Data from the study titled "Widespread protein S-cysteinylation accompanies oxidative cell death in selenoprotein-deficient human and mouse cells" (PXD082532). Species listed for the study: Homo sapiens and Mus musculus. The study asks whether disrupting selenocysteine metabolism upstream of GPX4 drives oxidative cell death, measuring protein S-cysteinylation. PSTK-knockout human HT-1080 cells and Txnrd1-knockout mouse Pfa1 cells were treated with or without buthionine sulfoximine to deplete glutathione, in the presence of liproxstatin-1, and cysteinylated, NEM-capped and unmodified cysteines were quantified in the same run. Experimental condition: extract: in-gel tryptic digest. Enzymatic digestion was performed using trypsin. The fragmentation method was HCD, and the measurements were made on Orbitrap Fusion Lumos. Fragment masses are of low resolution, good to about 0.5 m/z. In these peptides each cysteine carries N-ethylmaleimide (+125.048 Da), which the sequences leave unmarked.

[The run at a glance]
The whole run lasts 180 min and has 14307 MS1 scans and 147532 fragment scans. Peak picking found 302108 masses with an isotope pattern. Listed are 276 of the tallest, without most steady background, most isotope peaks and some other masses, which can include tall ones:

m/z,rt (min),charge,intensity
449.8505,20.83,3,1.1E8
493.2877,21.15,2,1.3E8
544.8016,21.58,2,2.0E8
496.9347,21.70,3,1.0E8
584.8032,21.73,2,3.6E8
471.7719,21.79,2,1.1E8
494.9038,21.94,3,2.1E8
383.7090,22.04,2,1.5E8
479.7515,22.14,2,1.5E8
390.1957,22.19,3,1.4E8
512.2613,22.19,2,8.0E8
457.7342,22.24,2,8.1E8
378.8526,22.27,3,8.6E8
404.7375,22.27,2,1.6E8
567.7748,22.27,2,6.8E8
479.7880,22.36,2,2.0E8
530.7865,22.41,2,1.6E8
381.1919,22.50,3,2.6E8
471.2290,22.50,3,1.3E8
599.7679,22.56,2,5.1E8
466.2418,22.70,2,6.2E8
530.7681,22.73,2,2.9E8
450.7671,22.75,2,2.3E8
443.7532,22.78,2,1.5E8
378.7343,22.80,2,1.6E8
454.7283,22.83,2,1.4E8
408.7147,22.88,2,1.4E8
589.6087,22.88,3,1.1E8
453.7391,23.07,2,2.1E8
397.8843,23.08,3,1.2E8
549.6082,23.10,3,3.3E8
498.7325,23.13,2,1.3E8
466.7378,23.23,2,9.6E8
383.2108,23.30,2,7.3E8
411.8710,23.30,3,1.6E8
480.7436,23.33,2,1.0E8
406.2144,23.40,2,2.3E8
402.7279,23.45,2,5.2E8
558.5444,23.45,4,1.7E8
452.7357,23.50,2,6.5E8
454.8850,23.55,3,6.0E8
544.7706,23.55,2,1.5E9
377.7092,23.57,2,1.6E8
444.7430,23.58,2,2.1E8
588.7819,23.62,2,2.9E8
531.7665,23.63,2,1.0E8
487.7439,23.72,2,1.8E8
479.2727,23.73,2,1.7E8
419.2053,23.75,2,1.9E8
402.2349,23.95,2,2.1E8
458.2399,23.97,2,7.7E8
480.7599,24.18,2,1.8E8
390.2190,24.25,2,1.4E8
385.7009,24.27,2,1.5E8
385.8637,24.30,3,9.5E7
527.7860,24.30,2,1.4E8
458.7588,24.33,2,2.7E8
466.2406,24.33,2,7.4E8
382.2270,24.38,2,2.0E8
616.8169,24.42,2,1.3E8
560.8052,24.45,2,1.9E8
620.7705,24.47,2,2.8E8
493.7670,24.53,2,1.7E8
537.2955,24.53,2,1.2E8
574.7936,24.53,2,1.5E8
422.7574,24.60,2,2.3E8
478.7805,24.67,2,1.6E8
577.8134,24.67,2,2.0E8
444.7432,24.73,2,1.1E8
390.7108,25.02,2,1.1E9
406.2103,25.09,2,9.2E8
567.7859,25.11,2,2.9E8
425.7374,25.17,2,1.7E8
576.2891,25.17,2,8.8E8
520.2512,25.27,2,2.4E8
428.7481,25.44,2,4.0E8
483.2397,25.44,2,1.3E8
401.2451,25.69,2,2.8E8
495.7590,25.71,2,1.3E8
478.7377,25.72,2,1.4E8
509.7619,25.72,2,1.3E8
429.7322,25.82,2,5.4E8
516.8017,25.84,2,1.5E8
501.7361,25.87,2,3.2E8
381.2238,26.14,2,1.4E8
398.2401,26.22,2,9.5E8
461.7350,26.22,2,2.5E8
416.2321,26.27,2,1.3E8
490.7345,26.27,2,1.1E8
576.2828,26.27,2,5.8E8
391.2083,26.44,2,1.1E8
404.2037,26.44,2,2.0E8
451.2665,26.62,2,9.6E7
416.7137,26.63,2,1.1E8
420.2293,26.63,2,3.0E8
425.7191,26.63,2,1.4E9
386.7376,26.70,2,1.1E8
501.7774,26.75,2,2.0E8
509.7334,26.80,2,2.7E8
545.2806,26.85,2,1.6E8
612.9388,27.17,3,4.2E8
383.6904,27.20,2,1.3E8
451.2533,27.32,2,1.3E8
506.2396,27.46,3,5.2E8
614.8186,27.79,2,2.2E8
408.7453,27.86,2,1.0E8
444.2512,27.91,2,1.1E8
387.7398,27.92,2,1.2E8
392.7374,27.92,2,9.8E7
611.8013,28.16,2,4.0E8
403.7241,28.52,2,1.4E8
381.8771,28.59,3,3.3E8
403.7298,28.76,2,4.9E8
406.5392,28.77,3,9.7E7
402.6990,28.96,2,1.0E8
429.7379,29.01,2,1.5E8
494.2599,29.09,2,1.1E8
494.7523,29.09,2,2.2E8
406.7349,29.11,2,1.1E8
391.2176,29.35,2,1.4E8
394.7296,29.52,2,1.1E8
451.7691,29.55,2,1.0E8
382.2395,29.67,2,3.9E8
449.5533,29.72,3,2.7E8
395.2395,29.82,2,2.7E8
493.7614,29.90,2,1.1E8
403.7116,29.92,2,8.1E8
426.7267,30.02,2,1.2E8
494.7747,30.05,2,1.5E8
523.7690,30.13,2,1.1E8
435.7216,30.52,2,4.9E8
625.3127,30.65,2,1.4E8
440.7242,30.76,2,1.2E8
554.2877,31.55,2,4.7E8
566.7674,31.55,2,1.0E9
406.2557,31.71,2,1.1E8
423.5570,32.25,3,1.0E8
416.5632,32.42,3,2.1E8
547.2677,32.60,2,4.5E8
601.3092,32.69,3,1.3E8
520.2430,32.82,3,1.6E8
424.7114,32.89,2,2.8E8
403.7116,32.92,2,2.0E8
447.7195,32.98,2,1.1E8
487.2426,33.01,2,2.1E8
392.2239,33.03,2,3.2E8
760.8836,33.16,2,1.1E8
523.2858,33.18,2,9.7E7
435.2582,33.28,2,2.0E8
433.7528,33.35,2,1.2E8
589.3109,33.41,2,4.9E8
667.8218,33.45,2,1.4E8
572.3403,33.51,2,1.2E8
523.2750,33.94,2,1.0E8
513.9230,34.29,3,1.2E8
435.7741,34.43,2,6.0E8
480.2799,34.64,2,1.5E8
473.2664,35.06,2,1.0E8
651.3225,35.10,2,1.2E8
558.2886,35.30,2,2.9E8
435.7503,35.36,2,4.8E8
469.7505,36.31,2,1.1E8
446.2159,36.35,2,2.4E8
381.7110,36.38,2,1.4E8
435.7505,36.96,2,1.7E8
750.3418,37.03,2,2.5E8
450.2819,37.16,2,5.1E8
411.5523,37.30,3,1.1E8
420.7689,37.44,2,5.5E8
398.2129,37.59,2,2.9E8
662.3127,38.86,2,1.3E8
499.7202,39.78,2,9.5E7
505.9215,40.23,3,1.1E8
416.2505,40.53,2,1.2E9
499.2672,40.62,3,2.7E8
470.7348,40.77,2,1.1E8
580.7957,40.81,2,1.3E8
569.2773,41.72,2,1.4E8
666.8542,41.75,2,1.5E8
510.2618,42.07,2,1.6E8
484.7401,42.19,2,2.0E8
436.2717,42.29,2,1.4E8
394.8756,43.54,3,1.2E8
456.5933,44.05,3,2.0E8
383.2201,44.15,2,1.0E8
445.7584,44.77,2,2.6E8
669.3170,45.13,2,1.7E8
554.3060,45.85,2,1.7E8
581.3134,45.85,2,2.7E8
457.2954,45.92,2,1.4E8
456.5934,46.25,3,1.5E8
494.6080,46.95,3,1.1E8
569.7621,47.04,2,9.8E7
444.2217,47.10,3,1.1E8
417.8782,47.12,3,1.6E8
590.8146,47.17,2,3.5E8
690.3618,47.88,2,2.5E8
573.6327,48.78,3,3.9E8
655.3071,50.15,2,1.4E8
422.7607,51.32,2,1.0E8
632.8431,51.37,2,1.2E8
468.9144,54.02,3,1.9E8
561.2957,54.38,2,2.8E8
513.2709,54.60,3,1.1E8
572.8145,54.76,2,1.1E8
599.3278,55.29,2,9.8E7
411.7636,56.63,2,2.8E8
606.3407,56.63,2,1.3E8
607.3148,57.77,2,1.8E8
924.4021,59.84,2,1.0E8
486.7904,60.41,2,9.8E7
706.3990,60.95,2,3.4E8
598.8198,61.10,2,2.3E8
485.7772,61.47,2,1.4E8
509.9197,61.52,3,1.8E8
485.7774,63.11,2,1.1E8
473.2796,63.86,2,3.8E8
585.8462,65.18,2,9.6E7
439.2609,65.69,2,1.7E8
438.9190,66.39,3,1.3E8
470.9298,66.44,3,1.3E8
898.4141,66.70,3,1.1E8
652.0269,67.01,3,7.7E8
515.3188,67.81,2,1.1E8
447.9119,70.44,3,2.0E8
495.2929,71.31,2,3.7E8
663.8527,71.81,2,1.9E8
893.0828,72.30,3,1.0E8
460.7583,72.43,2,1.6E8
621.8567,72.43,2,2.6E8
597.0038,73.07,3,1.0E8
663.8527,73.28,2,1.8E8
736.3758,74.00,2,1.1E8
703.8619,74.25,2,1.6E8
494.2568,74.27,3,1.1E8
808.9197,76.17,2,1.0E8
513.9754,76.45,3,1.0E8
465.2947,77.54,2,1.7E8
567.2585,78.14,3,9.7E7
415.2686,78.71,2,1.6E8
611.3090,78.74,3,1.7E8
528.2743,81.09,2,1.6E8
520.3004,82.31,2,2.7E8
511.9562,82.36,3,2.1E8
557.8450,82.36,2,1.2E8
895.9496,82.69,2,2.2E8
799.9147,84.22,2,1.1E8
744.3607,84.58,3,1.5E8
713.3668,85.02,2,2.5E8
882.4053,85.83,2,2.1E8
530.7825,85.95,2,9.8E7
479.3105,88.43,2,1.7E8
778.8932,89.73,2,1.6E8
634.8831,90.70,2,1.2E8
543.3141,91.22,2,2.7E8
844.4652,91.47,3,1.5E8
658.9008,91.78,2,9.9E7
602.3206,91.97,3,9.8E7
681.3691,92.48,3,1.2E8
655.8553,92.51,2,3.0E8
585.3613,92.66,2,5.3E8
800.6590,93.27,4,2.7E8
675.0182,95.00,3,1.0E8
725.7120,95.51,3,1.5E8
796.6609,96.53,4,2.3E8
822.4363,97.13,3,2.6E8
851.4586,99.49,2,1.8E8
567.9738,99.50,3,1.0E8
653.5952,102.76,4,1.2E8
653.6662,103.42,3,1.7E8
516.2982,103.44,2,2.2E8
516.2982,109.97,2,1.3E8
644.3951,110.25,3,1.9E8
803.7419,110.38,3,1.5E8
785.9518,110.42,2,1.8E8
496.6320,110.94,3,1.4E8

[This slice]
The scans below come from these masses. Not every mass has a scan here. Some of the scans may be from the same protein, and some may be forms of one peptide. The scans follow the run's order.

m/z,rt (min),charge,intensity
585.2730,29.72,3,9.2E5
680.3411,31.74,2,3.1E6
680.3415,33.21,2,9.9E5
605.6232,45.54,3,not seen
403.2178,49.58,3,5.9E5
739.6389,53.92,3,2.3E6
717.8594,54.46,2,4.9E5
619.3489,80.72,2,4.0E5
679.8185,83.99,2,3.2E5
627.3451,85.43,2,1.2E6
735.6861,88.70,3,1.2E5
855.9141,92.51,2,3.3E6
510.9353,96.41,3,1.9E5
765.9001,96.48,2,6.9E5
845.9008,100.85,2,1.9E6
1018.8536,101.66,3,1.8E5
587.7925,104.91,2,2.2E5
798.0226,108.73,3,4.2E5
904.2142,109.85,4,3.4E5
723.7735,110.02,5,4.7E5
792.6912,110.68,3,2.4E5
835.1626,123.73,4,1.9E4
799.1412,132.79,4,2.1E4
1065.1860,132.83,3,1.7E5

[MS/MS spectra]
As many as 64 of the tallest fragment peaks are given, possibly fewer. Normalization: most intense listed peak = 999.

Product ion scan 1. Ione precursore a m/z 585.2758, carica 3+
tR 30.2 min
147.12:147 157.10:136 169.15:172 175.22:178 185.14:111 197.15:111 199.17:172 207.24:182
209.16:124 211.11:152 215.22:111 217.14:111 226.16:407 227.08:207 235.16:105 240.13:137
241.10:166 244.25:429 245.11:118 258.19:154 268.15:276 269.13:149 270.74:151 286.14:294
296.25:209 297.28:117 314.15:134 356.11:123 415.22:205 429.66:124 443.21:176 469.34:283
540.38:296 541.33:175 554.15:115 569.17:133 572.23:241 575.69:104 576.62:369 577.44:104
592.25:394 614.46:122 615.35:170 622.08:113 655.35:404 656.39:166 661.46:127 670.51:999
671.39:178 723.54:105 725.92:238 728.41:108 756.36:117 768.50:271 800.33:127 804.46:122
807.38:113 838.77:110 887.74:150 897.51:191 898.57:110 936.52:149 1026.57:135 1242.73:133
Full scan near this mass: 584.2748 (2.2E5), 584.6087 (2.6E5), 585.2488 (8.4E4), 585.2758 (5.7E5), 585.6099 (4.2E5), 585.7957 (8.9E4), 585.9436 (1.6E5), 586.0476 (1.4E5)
Top candidate: (+42.01)-NEEPSEEEIDAPKPK - 85%
Source protein: Nucleolar RNA helicase 2 (DDX21, Q9NR30, Homo sapiens)
Peak identities:
147.12  y1
244.25  y2
469.34  y4
235.16  y4++
540.38  y5
270.74  y5++
655.35  y6
768.50  y7
897.51  y8
1026.57  y9
1242.73  y11
622.08  y11++
670.51  y12++
157.10  b1
286.14  b2
415.22  b3
728.41  b6
429.66  b7++
804.46  b14++
226.16  y2-H2O
268.15  b2-H2O
258.19  a2
656.39  y6 isotope
898.57  y8 isotope

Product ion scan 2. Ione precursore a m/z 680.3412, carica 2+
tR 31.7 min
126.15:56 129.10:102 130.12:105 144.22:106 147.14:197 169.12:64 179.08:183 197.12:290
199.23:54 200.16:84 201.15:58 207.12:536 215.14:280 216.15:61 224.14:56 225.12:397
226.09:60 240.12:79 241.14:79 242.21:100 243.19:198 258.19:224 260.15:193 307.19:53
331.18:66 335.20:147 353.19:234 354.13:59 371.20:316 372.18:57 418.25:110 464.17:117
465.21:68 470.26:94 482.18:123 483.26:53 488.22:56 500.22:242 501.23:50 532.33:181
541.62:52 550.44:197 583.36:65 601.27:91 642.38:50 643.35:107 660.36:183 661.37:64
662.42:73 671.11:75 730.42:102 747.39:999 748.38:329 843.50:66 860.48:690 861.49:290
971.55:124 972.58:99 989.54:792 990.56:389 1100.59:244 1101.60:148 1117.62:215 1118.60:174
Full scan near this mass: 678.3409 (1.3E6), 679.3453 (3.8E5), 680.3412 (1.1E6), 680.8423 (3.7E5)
Top candidate: (+42.01)-EAQELSQNSAIK - 25%
Source protein: Nucleolar RNA helicase 2 (DDX21, Q9NR30, Homo sapiens), if the peptide is right
Peak identities:
147.14  y1
260.15  y2
331.18  y3
418.25  y4
532.33  y5
660.36  y6
747.39  y7
860.48  y8
989.54  y9
1117.62  y10
371.20  b3
500.22  b4
129.10  y1-H2O
130.12  y1-NH3
242.21  y2-H2O
642.38  y6-H2O
643.35  y6-NH3
730.42  y7-NH3
843.50  y8-NH3
971.55  y9-H2O
550.44  y10-H2O++
225.12  b2-H2O
353.19  b3-H2O
482.18  b4-H2O
144.22  a1
215.14  a2
243.19  b2 or y2-NH3
1100.59  b10 or y10-NH3
372.18  b3 isotope
501.23  b4 isotope
661.37  y6 isotope
748.38  y7 isotope
861.49  y8 isotope
990.56  y9 isotope
1118.60  y10 isotope

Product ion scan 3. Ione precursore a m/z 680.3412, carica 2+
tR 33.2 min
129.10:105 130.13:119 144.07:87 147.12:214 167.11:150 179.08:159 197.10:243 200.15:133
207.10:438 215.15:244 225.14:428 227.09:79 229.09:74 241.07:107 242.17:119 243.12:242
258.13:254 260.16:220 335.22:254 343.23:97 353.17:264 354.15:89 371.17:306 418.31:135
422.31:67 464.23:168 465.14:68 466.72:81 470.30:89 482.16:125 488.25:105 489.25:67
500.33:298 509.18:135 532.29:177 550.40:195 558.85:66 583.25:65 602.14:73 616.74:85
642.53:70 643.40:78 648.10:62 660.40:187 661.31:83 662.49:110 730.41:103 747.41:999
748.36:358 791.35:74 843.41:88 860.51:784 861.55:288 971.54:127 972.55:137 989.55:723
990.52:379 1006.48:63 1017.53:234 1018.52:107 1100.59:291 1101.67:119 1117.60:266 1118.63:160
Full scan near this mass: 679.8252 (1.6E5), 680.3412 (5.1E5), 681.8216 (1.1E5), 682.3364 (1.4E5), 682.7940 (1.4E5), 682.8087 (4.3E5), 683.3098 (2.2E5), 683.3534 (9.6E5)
Top candidate: (+42.01)-EAQELSQNSAIK - 40%
Source protein: Nucleolar RNA helicase 2 (DDX21, Q9NR30, Homo sapiens), if the peptide is right
Peak identities:
147.12  y1
260.16  y2
418.31  y4
532.29  y5
660.40  y6
747.41  y7
860.51  y8
989.55  y9
1117.60  y10
243.12  b2
371.17  b3
500.33  b4
129.10  y1-H2O
130.13  y1-NH3
242.17  y2-H2O
643.40  y6-NH3
730.41  y7-NH3
971.54  y9-H2O
972.55  y9-NH3
225.14  b2-H2O
353.17  b3-H2O
482.16  b4-H2O
144.07  a1
215.15  a2
343.23  a3
1100.59  b10 or y10-NH3
661.31  y6 isotope
748.36  y7 isotope
861.55  y8 isotope
990.52  y9 isotope
1118.63  y10 isotope

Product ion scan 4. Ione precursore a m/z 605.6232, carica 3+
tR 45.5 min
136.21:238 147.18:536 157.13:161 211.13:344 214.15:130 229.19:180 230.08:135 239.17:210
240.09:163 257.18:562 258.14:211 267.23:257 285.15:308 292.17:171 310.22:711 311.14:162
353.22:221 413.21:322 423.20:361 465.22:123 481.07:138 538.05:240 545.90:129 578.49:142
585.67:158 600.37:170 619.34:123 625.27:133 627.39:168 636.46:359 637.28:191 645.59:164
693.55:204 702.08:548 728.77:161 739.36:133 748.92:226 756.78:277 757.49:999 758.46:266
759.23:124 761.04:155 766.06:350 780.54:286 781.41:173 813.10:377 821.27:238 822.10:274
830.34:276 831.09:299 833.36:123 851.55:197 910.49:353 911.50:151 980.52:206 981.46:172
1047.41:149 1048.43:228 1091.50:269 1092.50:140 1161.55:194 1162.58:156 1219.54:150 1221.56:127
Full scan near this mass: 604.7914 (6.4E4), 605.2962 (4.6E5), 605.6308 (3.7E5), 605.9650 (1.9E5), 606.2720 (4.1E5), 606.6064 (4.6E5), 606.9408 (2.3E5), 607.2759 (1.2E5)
Top candidate: (+42.01)-IEQLQNHENEDIYK - 80%
Source protein: Importin subunit alpha-3 (KPNA4, O00629, Homo sapiens), if the peptide is right
Peak identities:
147.18  y1
310.22  y2
423.20  y3
910.49  y7
1047.41  y8
1161.55  y9
645.59  y10++
702.08  y11++
766.06  y12++
830.34  y13++
285.15  b2
413.21  b3
292.17  y2-H2O
267.23  b2-H2O
257.18  a2
636.46  y10-H2O++ or b5-H2O
136.21  immonium Y
911.50  y7 isotope
1162.58  y9 isotope

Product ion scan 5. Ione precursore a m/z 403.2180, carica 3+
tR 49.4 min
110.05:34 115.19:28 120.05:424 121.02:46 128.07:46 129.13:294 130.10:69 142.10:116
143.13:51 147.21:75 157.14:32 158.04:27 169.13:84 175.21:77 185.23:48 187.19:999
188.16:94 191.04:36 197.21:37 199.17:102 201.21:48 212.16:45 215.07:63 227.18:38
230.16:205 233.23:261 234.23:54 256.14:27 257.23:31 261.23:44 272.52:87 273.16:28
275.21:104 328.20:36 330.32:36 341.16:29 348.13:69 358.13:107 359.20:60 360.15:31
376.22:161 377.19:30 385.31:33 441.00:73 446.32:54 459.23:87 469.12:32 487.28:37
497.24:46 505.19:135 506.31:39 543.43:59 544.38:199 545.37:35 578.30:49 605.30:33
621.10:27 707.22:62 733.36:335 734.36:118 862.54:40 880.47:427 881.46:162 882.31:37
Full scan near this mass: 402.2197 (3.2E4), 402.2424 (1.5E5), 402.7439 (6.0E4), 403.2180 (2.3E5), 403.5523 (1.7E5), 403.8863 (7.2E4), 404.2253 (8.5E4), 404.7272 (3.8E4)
Top candidate: TIIFCETKK - 99%
Source protein: Nucleolar RNA helicase 2 (DDX21, Q9NR30, Homo sapiens)
Peak identities:
147.21  y1
275.21  y2
376.22  y3
505.19  y4
169.13  y4+++
733.36  y5
880.47  y6
497.24  y7++
215.07  b2
328.20  b3
129.13  y1-H2O
257.23  y2-H2O
187.19  a2
120.05  immonium F
377.19  y3 isotope
506.31  y4 isotope
734.36  y5 isotope
881.46  y6 isotope

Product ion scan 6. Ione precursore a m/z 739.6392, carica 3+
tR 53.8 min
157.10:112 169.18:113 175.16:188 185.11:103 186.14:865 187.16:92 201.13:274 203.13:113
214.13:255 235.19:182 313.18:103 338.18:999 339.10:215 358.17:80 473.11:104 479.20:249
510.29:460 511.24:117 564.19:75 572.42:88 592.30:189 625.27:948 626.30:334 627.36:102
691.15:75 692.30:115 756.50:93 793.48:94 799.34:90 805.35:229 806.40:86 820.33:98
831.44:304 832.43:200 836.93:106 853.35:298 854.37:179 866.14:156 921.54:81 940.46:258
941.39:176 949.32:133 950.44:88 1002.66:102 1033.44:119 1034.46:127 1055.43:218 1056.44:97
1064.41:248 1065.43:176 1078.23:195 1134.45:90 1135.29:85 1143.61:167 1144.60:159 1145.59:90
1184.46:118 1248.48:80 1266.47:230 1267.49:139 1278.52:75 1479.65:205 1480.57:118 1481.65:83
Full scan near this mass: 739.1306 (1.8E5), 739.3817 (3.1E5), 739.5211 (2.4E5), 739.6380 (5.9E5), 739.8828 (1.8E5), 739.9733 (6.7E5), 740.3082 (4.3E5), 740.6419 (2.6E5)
Top candidate: NVPHEDICEDSDIDGDYR - 99%
Source protein: Importin subunit alpha-3 (KPNA4, O00629, Homo sapiens)
Peak identities:
175.16  y1
338.18  y2
510.29  y4
625.27  y5
313.18  y5++
853.35  y7
1055.43  y9
1184.46  y10
1002.66  y16++
214.13  b2
692.30  b6
805.35  b7
1033.44  b8
1479.65  b12
157.10  y1-H2O
186.14  a2
940.46  y8 or b16++
511.24  y4 isotope
626.30  y5 isotope
806.40  b7 isotope
1056.44  y9 isotope
1480.57  b12 isotope

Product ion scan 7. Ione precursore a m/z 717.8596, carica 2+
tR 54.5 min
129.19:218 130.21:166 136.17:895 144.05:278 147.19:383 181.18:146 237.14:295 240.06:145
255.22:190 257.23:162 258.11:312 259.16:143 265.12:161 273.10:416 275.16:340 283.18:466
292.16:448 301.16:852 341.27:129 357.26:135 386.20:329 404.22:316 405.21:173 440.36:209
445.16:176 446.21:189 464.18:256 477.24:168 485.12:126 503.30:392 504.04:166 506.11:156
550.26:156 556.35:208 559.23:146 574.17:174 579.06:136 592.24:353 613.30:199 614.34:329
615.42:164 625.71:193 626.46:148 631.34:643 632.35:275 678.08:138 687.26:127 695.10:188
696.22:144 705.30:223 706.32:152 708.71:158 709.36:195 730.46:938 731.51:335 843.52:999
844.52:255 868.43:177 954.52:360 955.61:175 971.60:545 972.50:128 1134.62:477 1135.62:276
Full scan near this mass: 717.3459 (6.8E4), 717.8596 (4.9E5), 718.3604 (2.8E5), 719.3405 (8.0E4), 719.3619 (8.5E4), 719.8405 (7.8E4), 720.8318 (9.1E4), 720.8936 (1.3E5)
Top candidate: (+42.01)-EEYQLVQVEQK - 85%
Source protein: Nucleolar RNA helicase 2 (DDX21, Q9NR30, Homo sapiens)
Peak identities:
147.19  y1
275.16  y2
404.22  y3
503.30  y4
631.34  y5
730.46  y6
843.52  y7
971.60  y8
1134.62  y9
301.16  b2
464.18  b3
592.24  b4
705.30  b5
257.23  y2-H2O
258.11  y2-NH3
386.20  y3-H2O
613.30  y5-H2O
283.18  b2-H2O
446.21  b3-H2O
574.17  b4-H2O
687.26  b5-H2O
144.05  a1
273.10  a2
136.17  immonium Y
731.51  y6 isotope
844.52  y7 isotope
972.50  y8 isotope
1135.62  y9 isotope

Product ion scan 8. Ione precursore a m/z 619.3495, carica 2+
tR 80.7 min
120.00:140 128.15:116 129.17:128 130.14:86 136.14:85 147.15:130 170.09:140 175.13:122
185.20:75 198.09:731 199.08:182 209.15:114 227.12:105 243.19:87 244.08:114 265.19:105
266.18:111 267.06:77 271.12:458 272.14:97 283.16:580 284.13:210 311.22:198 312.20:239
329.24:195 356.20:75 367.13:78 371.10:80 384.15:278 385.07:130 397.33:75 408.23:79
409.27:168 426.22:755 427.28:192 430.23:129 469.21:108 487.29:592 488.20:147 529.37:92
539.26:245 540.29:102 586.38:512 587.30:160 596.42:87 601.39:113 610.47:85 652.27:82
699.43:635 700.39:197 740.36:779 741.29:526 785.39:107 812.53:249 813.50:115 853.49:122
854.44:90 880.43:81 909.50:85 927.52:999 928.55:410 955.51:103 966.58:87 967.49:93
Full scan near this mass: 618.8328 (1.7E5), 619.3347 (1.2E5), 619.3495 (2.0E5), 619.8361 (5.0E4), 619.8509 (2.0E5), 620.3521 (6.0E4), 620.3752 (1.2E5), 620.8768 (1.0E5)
Top candidate: (+26.02)-NGIDILVGTPGR - 85%
Source protein: Nucleolar RNA helicase 2 (DDX21, Q9NR30, Homo sapiens) (or a close relative)
Peak identities:
175.13  y1
329.24  y3
430.23  y4
487.29  y5
586.38  y6
699.43  y7
812.53  y8
927.52  y9
198.09  b2
311.22  b3
426.22  b4
539.26  b5
652.27  b6
909.50  b9
312.20  y3-NH3
408.23  b4-H2O
409.27  b4-NH3
170.09  a2
283.16  a3
610.47  precursor-H2O++
427.28  b4 isotope
488.20  y5 isotope
540.29  b5 isotope
587.30  y6 isotope
700.39  y7 isotope
813.50  y8 isotope
928.55  y9 isotope

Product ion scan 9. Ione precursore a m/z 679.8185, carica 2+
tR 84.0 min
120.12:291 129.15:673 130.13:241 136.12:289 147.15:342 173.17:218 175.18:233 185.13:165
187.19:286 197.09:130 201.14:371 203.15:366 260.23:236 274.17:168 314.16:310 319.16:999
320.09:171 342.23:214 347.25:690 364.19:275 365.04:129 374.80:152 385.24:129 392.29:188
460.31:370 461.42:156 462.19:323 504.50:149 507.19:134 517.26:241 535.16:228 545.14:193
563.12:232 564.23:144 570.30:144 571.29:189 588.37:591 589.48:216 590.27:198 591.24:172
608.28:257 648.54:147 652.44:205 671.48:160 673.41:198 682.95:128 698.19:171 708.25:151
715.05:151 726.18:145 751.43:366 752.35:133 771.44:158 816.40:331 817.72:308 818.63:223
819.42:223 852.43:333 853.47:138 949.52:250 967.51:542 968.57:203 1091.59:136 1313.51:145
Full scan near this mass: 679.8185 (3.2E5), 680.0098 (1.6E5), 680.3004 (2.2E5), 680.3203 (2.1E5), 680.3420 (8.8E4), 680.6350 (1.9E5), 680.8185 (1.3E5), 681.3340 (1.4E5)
Top candidate: CYDTYQLSLK - 99%
Source protein: Nucleolar protein 10 (NOL10, Q9BSC4, Homo sapiens)
Peak identities:
147.15  y1
260.23  y2
347.25  y3
460.31  y4
588.37  y5
751.43  y6
852.43  y7
967.51  y8
507.19  b3
608.28  b4
129.15  y1-H2O
949.52  y8-H2O
201.14  a1
364.19  a2
136.12  immonium Y
461.42  y4 isotope
589.48  y5 isotope
752.35  y6 isotope
853.47  y7 isotope
968.57  y8 isotope

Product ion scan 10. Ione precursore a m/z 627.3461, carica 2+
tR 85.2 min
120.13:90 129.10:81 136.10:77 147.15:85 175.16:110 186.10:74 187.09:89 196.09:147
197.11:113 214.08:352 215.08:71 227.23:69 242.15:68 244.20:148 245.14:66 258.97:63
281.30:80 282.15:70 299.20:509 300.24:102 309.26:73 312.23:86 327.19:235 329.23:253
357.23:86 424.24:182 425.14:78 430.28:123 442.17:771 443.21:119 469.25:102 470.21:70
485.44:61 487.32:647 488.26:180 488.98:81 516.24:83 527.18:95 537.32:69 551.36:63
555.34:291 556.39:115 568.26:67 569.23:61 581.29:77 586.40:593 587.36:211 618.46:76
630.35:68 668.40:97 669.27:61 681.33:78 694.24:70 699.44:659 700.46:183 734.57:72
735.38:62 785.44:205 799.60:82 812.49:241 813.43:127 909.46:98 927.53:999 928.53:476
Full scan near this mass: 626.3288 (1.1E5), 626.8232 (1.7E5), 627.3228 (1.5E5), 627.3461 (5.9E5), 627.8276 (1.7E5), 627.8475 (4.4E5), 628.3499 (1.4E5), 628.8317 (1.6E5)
Against scan 8, this peptide measures about 15.99 Da heavier. Recurring here: scan 8's y1, y3, y4, y5, y6, y7, y8 and y9. Shifted by that mass: that scan's b2 to 214.08, b3 to 327.19, b4 to 442.17, b5 to 555.34, b6 to 668.40.
Top candidate: (+42.01)-NGIDILVGTPGR - 70%
Source protein: Nucleolar RNA helicase 2 (DDX21, Q9NR30, Homo sapiens) (or a close relative), if the peptide is right
Peak identities:
175.16  y1
329.23  y3
430.28  y4
487.32  y5
586.40  y6
699.44  y7
812.49  y8
927.53  y9
214.08  b2
327.19  b3
442.17  b4
555.34  b5
668.40  b6
312.23  y3-NH3
469.25  y5-H2O
568.26  y6-H2O
196.09  b2-H2O
309.26  b3-H2O
424.24  b4-H2O
537.32  b5-H2O
129.10  a1
186.10  a2
299.20  a3
618.46  precursor-H2O++
443.21  b4 isotope
488.26  y5 isotope
556.39  b5 isotope
587.36  y6 isotope
700.46  y7 isotope
813.43  y8 isotope
928.53  y9 isotope

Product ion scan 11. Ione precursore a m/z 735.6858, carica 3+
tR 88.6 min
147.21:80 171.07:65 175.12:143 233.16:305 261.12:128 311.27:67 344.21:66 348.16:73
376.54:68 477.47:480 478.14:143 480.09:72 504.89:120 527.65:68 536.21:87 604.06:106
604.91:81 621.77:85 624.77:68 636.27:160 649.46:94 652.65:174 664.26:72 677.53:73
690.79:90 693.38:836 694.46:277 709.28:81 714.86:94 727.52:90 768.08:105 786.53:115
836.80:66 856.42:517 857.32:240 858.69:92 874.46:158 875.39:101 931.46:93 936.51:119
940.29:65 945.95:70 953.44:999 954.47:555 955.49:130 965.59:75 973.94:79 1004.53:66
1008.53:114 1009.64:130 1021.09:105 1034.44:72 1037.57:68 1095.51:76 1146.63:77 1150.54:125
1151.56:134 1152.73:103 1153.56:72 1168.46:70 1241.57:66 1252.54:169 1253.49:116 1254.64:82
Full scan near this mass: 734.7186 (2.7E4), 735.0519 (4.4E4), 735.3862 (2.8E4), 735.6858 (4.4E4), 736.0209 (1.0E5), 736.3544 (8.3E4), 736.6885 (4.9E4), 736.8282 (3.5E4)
Top candidate: KLSVACFYGGTPYGGQFER - 99%
Source protein: Nucleolar RNA helicase 2 (DDX21, Q9NR30, Homo sapiens)
Peak identities:
175.12  y1
636.27  y5
693.38  y6
856.42  y7
953.44  y8
477.47  y8++
527.65  y9++
1168.46  y11
727.52  b6
874.46  b7
1037.57  b8
1151.56  b10
1252.54  b11
936.51  y8-NH3
1150.54  y11-H2O
311.27  b3-H2O
709.28  b6-H2O
694.46  y6 isotope
857.32  y7 isotope
875.39  b7 isotope
954.47  y8 isotope
1152.73  b10 isotope
1253.49  b11 isotope

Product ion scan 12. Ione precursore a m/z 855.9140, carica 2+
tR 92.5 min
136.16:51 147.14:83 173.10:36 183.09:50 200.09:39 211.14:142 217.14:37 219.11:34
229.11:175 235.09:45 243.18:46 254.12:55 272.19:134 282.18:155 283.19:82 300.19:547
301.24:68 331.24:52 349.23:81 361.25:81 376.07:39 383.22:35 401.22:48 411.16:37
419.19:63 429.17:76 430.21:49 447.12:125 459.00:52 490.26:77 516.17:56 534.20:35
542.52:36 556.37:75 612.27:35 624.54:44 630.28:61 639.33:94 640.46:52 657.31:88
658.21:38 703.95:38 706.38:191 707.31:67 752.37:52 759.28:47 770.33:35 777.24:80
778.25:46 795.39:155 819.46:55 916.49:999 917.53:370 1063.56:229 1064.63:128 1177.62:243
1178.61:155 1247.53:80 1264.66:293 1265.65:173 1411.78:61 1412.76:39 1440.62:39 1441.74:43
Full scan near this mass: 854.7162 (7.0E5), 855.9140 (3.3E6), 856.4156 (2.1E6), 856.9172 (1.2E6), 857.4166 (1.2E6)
Top candidate: (+42.01)-EGAFSNFPISEETIK - 45%
Source protein: Nucleolar RNA helicase 2 (DDX21, Q9NR30, Homo sapiens) (or a close relative), if the peptide is right
Peak identities:
147.14  y1
361.25  y3
490.26  y4
706.38  y6
819.46  y7
916.49  y8
459.00  y8++
1063.56  y9
1177.62  y10
1264.66  y11
1411.78  y12
770.33  y14++
229.11  b2
300.19  b3
447.12  b4
534.20  b5
795.39  b7
243.18  y2-NH3
1247.53  y11-NH3
211.14  b2-H2O
282.18  b3-H2O
429.17  b4-H2O
516.17  b5-H2O
630.28  b6-H2O
777.24  b7-H2O
272.19  a3
419.19  a4
707.31  y6 isotope
917.53  y8 isotope
1064.63  y9 isotope
1178.61  y10 isotope
1265.65  y11 isotope
1412.76  y12 isotope

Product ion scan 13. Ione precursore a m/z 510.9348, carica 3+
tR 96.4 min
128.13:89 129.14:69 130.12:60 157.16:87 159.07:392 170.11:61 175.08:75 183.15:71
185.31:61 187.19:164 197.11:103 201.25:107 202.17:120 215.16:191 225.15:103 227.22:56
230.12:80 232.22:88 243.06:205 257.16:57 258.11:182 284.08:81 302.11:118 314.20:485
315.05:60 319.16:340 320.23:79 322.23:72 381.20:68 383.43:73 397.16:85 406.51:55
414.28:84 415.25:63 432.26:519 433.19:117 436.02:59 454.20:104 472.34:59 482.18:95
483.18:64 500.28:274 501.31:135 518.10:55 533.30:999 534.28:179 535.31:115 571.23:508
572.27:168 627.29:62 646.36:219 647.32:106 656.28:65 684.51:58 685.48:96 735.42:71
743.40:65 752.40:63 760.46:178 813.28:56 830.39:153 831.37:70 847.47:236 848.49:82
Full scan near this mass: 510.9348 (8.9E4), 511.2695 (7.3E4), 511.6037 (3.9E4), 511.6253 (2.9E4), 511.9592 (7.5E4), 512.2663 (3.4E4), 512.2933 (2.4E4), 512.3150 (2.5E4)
Top candidate: (+42.01)-EAAWAISNLTISGR - 90%
Source protein: Importin subunit alpha-3 (KPNA4, O00629, Homo sapiens) (or a close relative)
Peak identities:
175.08  y1
232.22  y2
319.16  y3
432.26  y4
533.30  y5
646.36  y6
760.46  y7
847.47  y8
243.06  b2
314.20  b3
571.23  b5
302.11  y3-NH3
414.28  y4-H2O
830.39  y8-NH3
225.15  b2-H2O
482.18  b4-H2O
215.16  y2-NH3 or a2
159.07  immonium W
433.19  y4 isotope
534.28  y5 isotope
572.27  b5 isotope
647.32  y6 isotope
831.37  y8-NH3 isotope
848.49  y8 isotope

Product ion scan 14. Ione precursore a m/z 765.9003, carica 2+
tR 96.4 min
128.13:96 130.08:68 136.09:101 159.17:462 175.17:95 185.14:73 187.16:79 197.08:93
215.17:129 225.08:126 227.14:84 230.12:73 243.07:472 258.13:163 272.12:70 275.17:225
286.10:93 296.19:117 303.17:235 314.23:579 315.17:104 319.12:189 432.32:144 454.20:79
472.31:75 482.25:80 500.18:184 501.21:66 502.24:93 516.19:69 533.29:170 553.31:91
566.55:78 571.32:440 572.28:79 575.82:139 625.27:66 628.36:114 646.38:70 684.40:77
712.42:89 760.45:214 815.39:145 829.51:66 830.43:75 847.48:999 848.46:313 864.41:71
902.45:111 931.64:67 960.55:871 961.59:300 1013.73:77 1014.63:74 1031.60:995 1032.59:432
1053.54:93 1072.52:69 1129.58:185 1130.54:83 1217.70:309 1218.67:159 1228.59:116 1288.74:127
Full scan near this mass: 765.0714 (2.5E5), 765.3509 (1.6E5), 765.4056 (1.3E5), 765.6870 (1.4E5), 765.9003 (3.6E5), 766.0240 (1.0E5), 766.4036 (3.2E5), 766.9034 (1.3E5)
The same neutral mass as scan 13, in a different charge state and at about the same time. The peaks in common include scan 13's b5, y1, y3, y4, y5, y6, y7 and y8.
Top candidate: (+42.01)-EAAWAISNLTISGR - 85%
Source protein: Importin subunit alpha-3 (KPNA4, O00629, Homo sapiens) (or a close relative)
Peak identities:
175.17  y1
319.12  y3
432.32  y4
533.29  y5
646.38  y6
760.45  y7
847.48  y8
960.55  y9
1031.60  y10
1217.70  y11
1288.74  y12
243.07  b2
314.23  b3
500.18  b4
571.32  b5
684.40  b6
628.36  y6-H2O
829.51  y8-H2O
830.43  y8-NH3
1013.73  y10-H2O
225.08  b2-H2O
296.19  b3-H2O
482.25  b4-H2O
553.31  b5-H2O
286.10  a3
215.17  a2 or y2-NH3
159.17  immonium W
501.21  b4 isotope
572.28  b5 isotope
848.46  y8 isotope
961.59  y9 isotope
1032.59  y10 isotope
1218.67  y11 isotope

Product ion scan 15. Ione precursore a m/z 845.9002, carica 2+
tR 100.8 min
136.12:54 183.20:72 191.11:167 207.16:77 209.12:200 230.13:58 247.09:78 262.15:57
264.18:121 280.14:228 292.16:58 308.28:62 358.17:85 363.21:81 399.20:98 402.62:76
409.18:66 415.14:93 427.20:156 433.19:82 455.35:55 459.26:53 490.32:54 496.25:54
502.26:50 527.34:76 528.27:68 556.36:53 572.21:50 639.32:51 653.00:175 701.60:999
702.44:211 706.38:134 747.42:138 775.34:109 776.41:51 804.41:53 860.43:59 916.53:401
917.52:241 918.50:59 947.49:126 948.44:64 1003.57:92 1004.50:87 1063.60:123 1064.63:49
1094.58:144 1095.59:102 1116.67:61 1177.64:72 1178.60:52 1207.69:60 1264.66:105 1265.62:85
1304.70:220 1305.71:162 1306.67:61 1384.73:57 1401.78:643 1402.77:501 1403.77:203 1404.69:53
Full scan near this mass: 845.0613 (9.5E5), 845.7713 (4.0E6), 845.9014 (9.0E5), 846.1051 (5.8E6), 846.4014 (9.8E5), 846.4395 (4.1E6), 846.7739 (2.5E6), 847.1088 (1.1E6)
Top candidate: EGAFSNFPISEETIK with a sodium ion in place of a proton (+21.982 Da); the site is not settled - 90%
Source protein: Nucleolar RNA helicase 2 (DDX21, Q9NR30, Homo sapiens) (or a close relative)
Peak identities:
490.32  y4
706.38  y6
916.53  y8
1063.60  y9
1177.64  y10
1264.66  y11
209.12  b2
280.14  b3
427.20  b4
775.34  b7
191.11  b2-H2O
262.15  b3-H2O
409.18  b4-H2O
496.25  b5-H2O
399.20  a4
776.41  b7 isotope
917.52  y8 isotope
1064.63  y9 isotope
1178.60  y10 isotope
1265.62  y11 isotope

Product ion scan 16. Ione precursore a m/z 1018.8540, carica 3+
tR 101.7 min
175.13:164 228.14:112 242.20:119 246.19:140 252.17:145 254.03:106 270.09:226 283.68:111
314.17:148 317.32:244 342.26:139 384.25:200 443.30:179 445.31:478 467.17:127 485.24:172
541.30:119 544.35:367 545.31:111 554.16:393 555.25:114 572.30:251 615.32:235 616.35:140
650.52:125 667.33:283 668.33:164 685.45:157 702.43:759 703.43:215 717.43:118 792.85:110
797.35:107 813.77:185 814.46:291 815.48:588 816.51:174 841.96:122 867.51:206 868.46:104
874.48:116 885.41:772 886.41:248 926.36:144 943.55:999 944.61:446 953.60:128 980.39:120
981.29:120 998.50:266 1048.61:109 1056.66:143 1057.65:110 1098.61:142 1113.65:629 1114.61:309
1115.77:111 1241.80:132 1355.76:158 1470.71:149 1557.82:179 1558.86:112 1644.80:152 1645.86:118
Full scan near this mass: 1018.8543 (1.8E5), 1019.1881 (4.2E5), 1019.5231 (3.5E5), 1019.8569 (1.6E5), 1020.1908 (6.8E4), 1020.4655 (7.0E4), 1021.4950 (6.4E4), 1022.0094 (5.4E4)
Top candidate: (+42.01)-VQNTSLEAIVQNASSDNQGIQLSAVQAAR - 75%
Source protein: Importin subunit alpha-3 (KPNA4, O00629, Homo sapiens), if the peptide is right
Peak identities:
175.13  y1
246.19  y2
317.32  y3
445.31  y4
544.35  y5
615.32  y6
702.43  y7
815.48  y8
943.55  y9
1056.66  y10
1113.65  y11
1241.80  y12
1355.76  y13
1470.71  y14
1557.82  y15
1644.80  y16
270.09  b2
384.25  b3
485.24  b4
572.30  b5
685.45  b6
814.46  b7
885.41  b8
998.50  b9
792.85  b15++
228.14  y2-H2O
252.17  b2-H2O
467.17  b4-H2O
667.33  b6-H2O
797.35  b7-NH3
867.51  b8-H2O
242.20  a2
545.31  y5 isotope
703.43  y7 isotope
816.51  y8 isotope
886.41  b8 isotope
944.61  y9 isotope
1057.65  y10 isotope
1114.61  y11 isotope
1558.86  y15 isotope
1645.86  y16 isotope

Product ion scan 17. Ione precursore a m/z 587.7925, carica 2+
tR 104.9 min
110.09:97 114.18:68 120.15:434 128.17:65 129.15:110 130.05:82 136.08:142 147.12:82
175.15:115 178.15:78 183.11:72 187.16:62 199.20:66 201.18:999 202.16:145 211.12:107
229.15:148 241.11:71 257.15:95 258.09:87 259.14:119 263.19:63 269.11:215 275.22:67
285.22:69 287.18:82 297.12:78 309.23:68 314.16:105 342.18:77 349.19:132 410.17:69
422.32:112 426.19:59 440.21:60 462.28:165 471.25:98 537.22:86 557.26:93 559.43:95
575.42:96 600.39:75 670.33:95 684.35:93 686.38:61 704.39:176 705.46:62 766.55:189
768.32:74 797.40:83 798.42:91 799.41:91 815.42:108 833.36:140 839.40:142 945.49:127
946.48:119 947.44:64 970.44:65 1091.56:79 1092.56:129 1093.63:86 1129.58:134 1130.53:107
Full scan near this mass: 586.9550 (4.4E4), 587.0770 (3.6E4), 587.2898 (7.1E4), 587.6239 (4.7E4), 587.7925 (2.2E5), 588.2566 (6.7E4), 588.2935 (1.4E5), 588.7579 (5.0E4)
Top candidate: CLEELLSSR - 99%
Source protein: Mitochondrial intermediate peptidase (MIPEP, Q99797, Homo sapiens)
Peak identities:
175.15  y1
349.19  y3
462.28  y4
575.42  y5
704.39  y6
833.36  y7
946.48  y8
342.18  b2
471.25  b3
600.39  b4
686.38  y6-H2O
815.42  y7-H2O
201.18  a1
314.16  a2
798.42  a6
705.46  y6 isotope
947.44  y8 isotope

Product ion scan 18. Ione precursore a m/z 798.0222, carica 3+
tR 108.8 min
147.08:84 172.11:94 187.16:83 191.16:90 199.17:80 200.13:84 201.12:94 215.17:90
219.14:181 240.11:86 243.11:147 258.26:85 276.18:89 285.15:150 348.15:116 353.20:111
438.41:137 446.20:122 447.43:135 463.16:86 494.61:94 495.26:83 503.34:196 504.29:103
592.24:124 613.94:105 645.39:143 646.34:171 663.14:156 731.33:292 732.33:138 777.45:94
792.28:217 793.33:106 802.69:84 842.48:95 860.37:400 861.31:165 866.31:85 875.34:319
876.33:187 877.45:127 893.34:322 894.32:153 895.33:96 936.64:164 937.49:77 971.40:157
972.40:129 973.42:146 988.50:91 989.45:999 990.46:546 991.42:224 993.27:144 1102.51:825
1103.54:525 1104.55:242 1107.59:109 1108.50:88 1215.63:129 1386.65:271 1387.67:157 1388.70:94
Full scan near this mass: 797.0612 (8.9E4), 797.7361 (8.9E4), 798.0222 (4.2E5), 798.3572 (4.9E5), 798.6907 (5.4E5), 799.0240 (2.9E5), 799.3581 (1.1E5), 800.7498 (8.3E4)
Top candidate: M(+15.99)AEDEAETIGNLIEECGGLEK - 99%
Source protein: Importin subunit alpha-3 (KPNA4, O00629, Homo sapiens)
Peak identities:
147.08  y1
276.18  y2
446.20  y4
503.34  y5
731.33  y6
860.37  y7
989.45  y8
495.26  y8++
1102.51  y9
1215.63  y10
1386.65  y12
219.14  b2
348.15  b3
463.16  b4
592.24  b5
663.14  b6
792.28  b7
893.34  b8
971.40  y8-H2O
201.12  b2-H2O
875.34  b8-H2O
988.50  b9-H2O
191.16  a2
732.33  y6 isotope
793.33  b7 isotope
861.31  y7 isotope
876.33  b8-H2O isotope
894.32  b8 isotope
990.46  y8 isotope
1103.54  y9 isotope
1387.67  y12 isotope

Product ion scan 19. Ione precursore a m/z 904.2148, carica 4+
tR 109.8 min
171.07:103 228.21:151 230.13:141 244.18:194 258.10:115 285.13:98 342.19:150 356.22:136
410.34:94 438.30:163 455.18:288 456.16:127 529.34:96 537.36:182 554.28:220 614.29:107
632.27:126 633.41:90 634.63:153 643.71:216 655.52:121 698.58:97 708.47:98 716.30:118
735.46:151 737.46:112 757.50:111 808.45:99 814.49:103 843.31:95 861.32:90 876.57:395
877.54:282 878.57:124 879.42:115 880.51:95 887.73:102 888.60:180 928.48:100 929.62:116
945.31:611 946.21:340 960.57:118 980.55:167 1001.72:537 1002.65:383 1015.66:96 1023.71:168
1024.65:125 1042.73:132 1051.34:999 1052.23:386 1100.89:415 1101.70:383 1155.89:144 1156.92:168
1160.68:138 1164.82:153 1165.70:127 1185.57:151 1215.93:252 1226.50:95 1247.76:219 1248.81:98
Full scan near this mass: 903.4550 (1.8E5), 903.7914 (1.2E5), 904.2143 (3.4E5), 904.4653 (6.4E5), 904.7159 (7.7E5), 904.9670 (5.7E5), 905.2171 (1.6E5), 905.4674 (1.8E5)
Top candidate: AVGNIVTGTDEQTQVVLNCDALSHFPALLTHPK - 99%
Source protein: Importin subunit alpha-3 (KPNA4, O00629, Homo sapiens)
Peak identities:
244.18  y2
708.47  y6
876.57  y8
1023.71  y9
1160.68  y10
1247.76  y11
945.31  y16++
1001.72  y17++
1051.34  y18++
1100.89  y19++
1164.82  y20++
171.07  b2
228.21  b3
342.19  b4
554.28  b6
655.52  b7
928.48  b10
1185.57  b12
438.30  b5-NH3
537.36  b6-NH3
877.54  y8 isotope
1024.65  y9 isotope
1248.81  y11 isotope

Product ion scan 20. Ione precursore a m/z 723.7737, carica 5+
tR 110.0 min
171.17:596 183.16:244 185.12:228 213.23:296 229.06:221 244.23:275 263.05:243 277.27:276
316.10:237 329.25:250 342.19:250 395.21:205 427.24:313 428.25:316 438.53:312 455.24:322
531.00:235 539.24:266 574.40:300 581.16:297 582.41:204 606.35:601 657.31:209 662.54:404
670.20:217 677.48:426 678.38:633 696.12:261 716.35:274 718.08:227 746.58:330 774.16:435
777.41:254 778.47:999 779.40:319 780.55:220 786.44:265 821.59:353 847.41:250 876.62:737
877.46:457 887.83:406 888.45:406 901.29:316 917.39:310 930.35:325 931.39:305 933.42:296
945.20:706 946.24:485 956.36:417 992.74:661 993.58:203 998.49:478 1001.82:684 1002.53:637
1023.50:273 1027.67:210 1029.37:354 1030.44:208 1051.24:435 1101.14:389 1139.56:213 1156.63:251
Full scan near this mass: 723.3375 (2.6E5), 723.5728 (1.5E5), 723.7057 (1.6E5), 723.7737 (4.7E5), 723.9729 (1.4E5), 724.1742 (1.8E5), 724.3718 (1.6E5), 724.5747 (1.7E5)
Top candidate: AVGNIVTGTDEQTQVVLNCDALSHFPALLTHPK isolated at M+1 - 85%
Source protein: Importin subunit alpha-3 (KPNA4, O00629, Homo sapiens)
Peak identities:
244.23  y2
876.62  y8
1023.50  y9
581.16  y10++
716.35  y13++
774.16  y14++
945.20  y16++
1001.82  y17++
1051.24  y18++
171.17  b2
342.19  b4
455.24  b5
877.46  y8 isotope

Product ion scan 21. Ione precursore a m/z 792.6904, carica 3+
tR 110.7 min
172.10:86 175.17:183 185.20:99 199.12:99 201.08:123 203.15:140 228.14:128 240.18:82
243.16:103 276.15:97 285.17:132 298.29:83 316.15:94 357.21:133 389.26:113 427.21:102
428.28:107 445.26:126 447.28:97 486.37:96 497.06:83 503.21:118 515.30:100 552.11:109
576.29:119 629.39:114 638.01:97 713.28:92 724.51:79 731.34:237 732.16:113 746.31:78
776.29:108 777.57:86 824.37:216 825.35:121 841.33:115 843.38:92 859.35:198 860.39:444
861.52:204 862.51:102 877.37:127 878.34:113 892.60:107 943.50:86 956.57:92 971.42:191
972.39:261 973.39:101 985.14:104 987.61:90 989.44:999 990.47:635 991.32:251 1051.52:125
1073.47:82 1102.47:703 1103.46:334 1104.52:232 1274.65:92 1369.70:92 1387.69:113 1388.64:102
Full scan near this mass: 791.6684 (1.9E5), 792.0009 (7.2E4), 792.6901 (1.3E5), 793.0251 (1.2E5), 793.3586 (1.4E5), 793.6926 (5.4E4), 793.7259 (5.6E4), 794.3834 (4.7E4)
Relative to scan 18, this peptide measures about 16.00 Da lighter. The peaks in common include scan 18's y2, y5, y6, y7, y8 and y9. Shifted by that mass: scan 18's b2 to 203.15, b4 to 447.28, b5 to 576.29, b7 to 776.29, b8 to 877.37.
Top candidate: MAEDEAETIGNLIEECGGLEK - 99%
Source protein: Importin subunit alpha-3 (KPNA4, O00629, Homo sapiens)
Peak identities:
276.15  y2
389.26  y3
503.21  y5
731.34  y6
860.39  y7
989.44  y8
1102.47  y9
203.15  b2
447.28  b4
576.29  b5
776.29  b7
877.37  b8
1274.65  b12
638.01  b12++
1387.69  b13
428.28  y4-H2O
843.38  y7-NH3
971.42  y8-H2O
859.35  b8-H2O
515.30  b10-H2O++
175.17  a2
972.39  b9-H2O or y8-NH3
732.16  y6 isotope
861.52  y7 isotope
1103.46  y9 isotope
1388.64  b13 isotope

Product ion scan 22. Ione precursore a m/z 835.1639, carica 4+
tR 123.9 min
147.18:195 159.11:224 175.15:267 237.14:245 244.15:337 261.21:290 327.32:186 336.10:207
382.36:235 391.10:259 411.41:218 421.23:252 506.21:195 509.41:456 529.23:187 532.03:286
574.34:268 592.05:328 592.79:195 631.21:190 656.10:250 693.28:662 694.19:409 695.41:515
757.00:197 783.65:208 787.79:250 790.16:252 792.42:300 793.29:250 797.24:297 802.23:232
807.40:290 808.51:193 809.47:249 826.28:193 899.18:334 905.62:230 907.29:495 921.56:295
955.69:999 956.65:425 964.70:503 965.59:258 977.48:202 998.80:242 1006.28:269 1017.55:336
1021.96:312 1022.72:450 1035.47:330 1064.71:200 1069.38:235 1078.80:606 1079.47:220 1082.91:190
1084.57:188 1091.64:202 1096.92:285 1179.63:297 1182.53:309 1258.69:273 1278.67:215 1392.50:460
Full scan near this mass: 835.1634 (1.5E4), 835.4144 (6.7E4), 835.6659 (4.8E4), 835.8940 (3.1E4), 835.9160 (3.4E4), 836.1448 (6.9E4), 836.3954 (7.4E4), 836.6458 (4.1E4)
Top candidate: HVVLDEVDQM(+15.99)LDMGFADQVEEILSVAYKK - 99%
Source protein: Nucleolar RNA helicase 2 (DDX21, Q9NR30, Homo sapiens)
Peak identities:
147.18  y1
509.41  y4
695.41  y6
808.51  y7
921.56  y8
1179.63  y10
1278.67  y11
797.24  y14++
899.18  y16++
964.70  y17++
1021.96  y18++
1078.80  y19++
237.14  b2
336.10  b3
693.28  b6
792.42  b7
907.29  b8
1035.47  b9
1182.53  b10
592.05  b10++
1064.71  b28+++
1017.55  b9-H2O
421.23  y3-NH3 or a4

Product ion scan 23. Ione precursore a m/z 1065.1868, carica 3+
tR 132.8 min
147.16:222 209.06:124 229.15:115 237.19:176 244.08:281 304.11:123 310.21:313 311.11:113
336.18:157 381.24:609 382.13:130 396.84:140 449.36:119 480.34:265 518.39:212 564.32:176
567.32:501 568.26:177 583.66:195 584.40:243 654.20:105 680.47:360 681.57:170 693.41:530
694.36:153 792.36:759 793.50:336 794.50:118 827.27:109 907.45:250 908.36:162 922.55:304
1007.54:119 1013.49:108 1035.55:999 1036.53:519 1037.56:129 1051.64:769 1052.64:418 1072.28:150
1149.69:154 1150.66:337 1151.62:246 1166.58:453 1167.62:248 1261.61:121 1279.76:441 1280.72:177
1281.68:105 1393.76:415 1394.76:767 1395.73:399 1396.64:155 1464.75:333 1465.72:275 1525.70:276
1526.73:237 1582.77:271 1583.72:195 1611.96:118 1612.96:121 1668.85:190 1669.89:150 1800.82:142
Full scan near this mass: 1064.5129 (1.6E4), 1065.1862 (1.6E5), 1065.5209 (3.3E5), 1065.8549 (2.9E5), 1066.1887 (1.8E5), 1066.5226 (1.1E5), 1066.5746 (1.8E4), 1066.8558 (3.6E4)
Relative to scan 22, the neutral mass is about 144.09 Da lighter. The peaks in common include that scan's b2, b3, b6, b8, b9 and y1.
Top candidate: HVVLDEVDQMLDMGFADQVEEILSVAYK - 99%
Source protein: Nucleolar RNA helicase 2 (DDX21, Q9NR30, Homo sapiens)
Peak identities:
147.16  y1
310.21  y2
381.24  y3
480.34  y4
567.32  y5
680.47  y6
793.50  y7
922.55  y8
1051.64  y9
1150.66  y10
1393.76  y12
1464.75  y13
1611.96  y14
1668.85  y15
237.19  b2
336.18  b3
449.36  b4
564.32  b5
693.41  b6
396.84  b7++
907.45  b8
1035.55  b9
518.39  b9++
1166.58  b10
583.66  b10++
1279.76  b11
1394.76  b12
1525.70  b13
1582.77  b14
1800.82  b16
1072.28  b19++
1013.49  b18-H2O++
1007.54  a9
792.36  b7 or b14++
1261.61  b11-H2O or y11-NH3
382.13  y3 isotope
568.26  y5 isotope
681.57  y6 isotope
694.36  b6 isotope
794.50  y7 isotope
908.36  b8 isotope
1036.53  b9 isotope
1052.64  y9 isotope
1151.62  y10 isotope
1167.62  b10 isotope
1280.72  b11 isotope
1395.73  b12 isotope
1465.72  y13 isotope
1526.73  b13 isotope
1583.72  b14 isotope
1612.96  y14 isotope
1669.89  y15 isotope

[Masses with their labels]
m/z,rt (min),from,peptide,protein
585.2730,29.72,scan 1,(+42.01)-NEEPSEEEIDAPKPK,DDX21
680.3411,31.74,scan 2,(+42.01)-EAQELSQNSAIK (only a guess),"DDX21, if the peptide is right"
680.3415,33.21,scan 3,(+42.01)-EAQELSQNSAIK (only a guess),"DDX21, if the peptide is right"
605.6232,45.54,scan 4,(+42.01)-IEQLQNHENEDIYK (uncertain),"KPNA4, if the peptide is right"
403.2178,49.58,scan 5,TIIFCETKK,DDX21
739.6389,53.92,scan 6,NVPHEDICEDSDIDGDYR,KPNA4
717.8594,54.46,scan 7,(+42.01)-EEYQLVQVEQK,DDX21
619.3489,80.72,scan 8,(+26.02)-NGIDILVGTPGR,DDX21 (or a close relative)
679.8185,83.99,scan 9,CYDTYQLSLK,NOL10
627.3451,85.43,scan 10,(+42.01)-NGIDILVGTPGR (uncertain),"DDX21 (or a close relative), if the peptide is right"
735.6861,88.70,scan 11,KLSVACFYGGTPYGGQFER,DDX21
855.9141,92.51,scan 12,(+42.01)-EGAFSNFPISEETIK (only a guess),"DDX21 (or a close relative), if the peptide is right"
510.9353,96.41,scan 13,(+42.01)-EAAWAISNLTISGR,KPNA4 (or a close relative)
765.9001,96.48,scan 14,(+42.01)-EAAWAISNLTISGR,KPNA4 (or a close relative)
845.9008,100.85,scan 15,"EGAFSNFPISEETIK plus a sodium ion in place of a proton (+21.982 Da), site not determined",DDX21 (or a close relative)
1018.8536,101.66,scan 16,(+42.01)-VQNTSLEAIVQNASSDNQGIQLSAVQAAR (uncertain),"KPNA4, if the peptide is right"
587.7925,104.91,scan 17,CLEELLSSR,MIPEP
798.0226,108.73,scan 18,M(+15.99)AEDEAETIGNLIEECGGLEK,KPNA4
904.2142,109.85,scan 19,AVGNIVTGTDEQTQVVLNCDALSHFPALLTHPK,KPNA4
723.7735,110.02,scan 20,AVGNIVTGTDEQTQVVLNCDALSHFPALLTHPK isolated at M+1,KPNA4
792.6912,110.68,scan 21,MAEDEAETIGNLIEECGGLEK,KPNA4
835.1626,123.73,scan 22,HVVLDEVDQM(+15.99)LDMGFADQVEEILSVAYKK,DDX21
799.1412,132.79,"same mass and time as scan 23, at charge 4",HVVLDEVDQMLDMGFADQVEEILSVAYK,DDX21
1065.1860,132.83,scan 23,HVVLDEVDQMLDMGFADQVEEILSVAYK,DDX21

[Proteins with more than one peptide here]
- Scans 1, 5, 7, 8, 11, 15, 22 and 23: 8 peptides of Nucleolar RNA helicase 2 (DDX21, Q9NR30, Homo sapiens). These scans cover residues 117-131, 185-199, 286-304, 307-318, 335-363, 441-449 and 545-555 of its 783 residues. 2 of the peptides could also come from a close relative. Scans 2, 3, 10 and 12 may belong here too.
- Scans 6, 13, 14, 18, 19, 20 and 21: 4 peptides of Importin subunit alpha-3 (KPNA4, O00629, Homo sapiens). These scans cover residues 50-67, 307-339, 387-400 and 441-461 of its 521 residues. 1 of the peptides could also come from a close relative. Scans 4 and 16 may belong here too.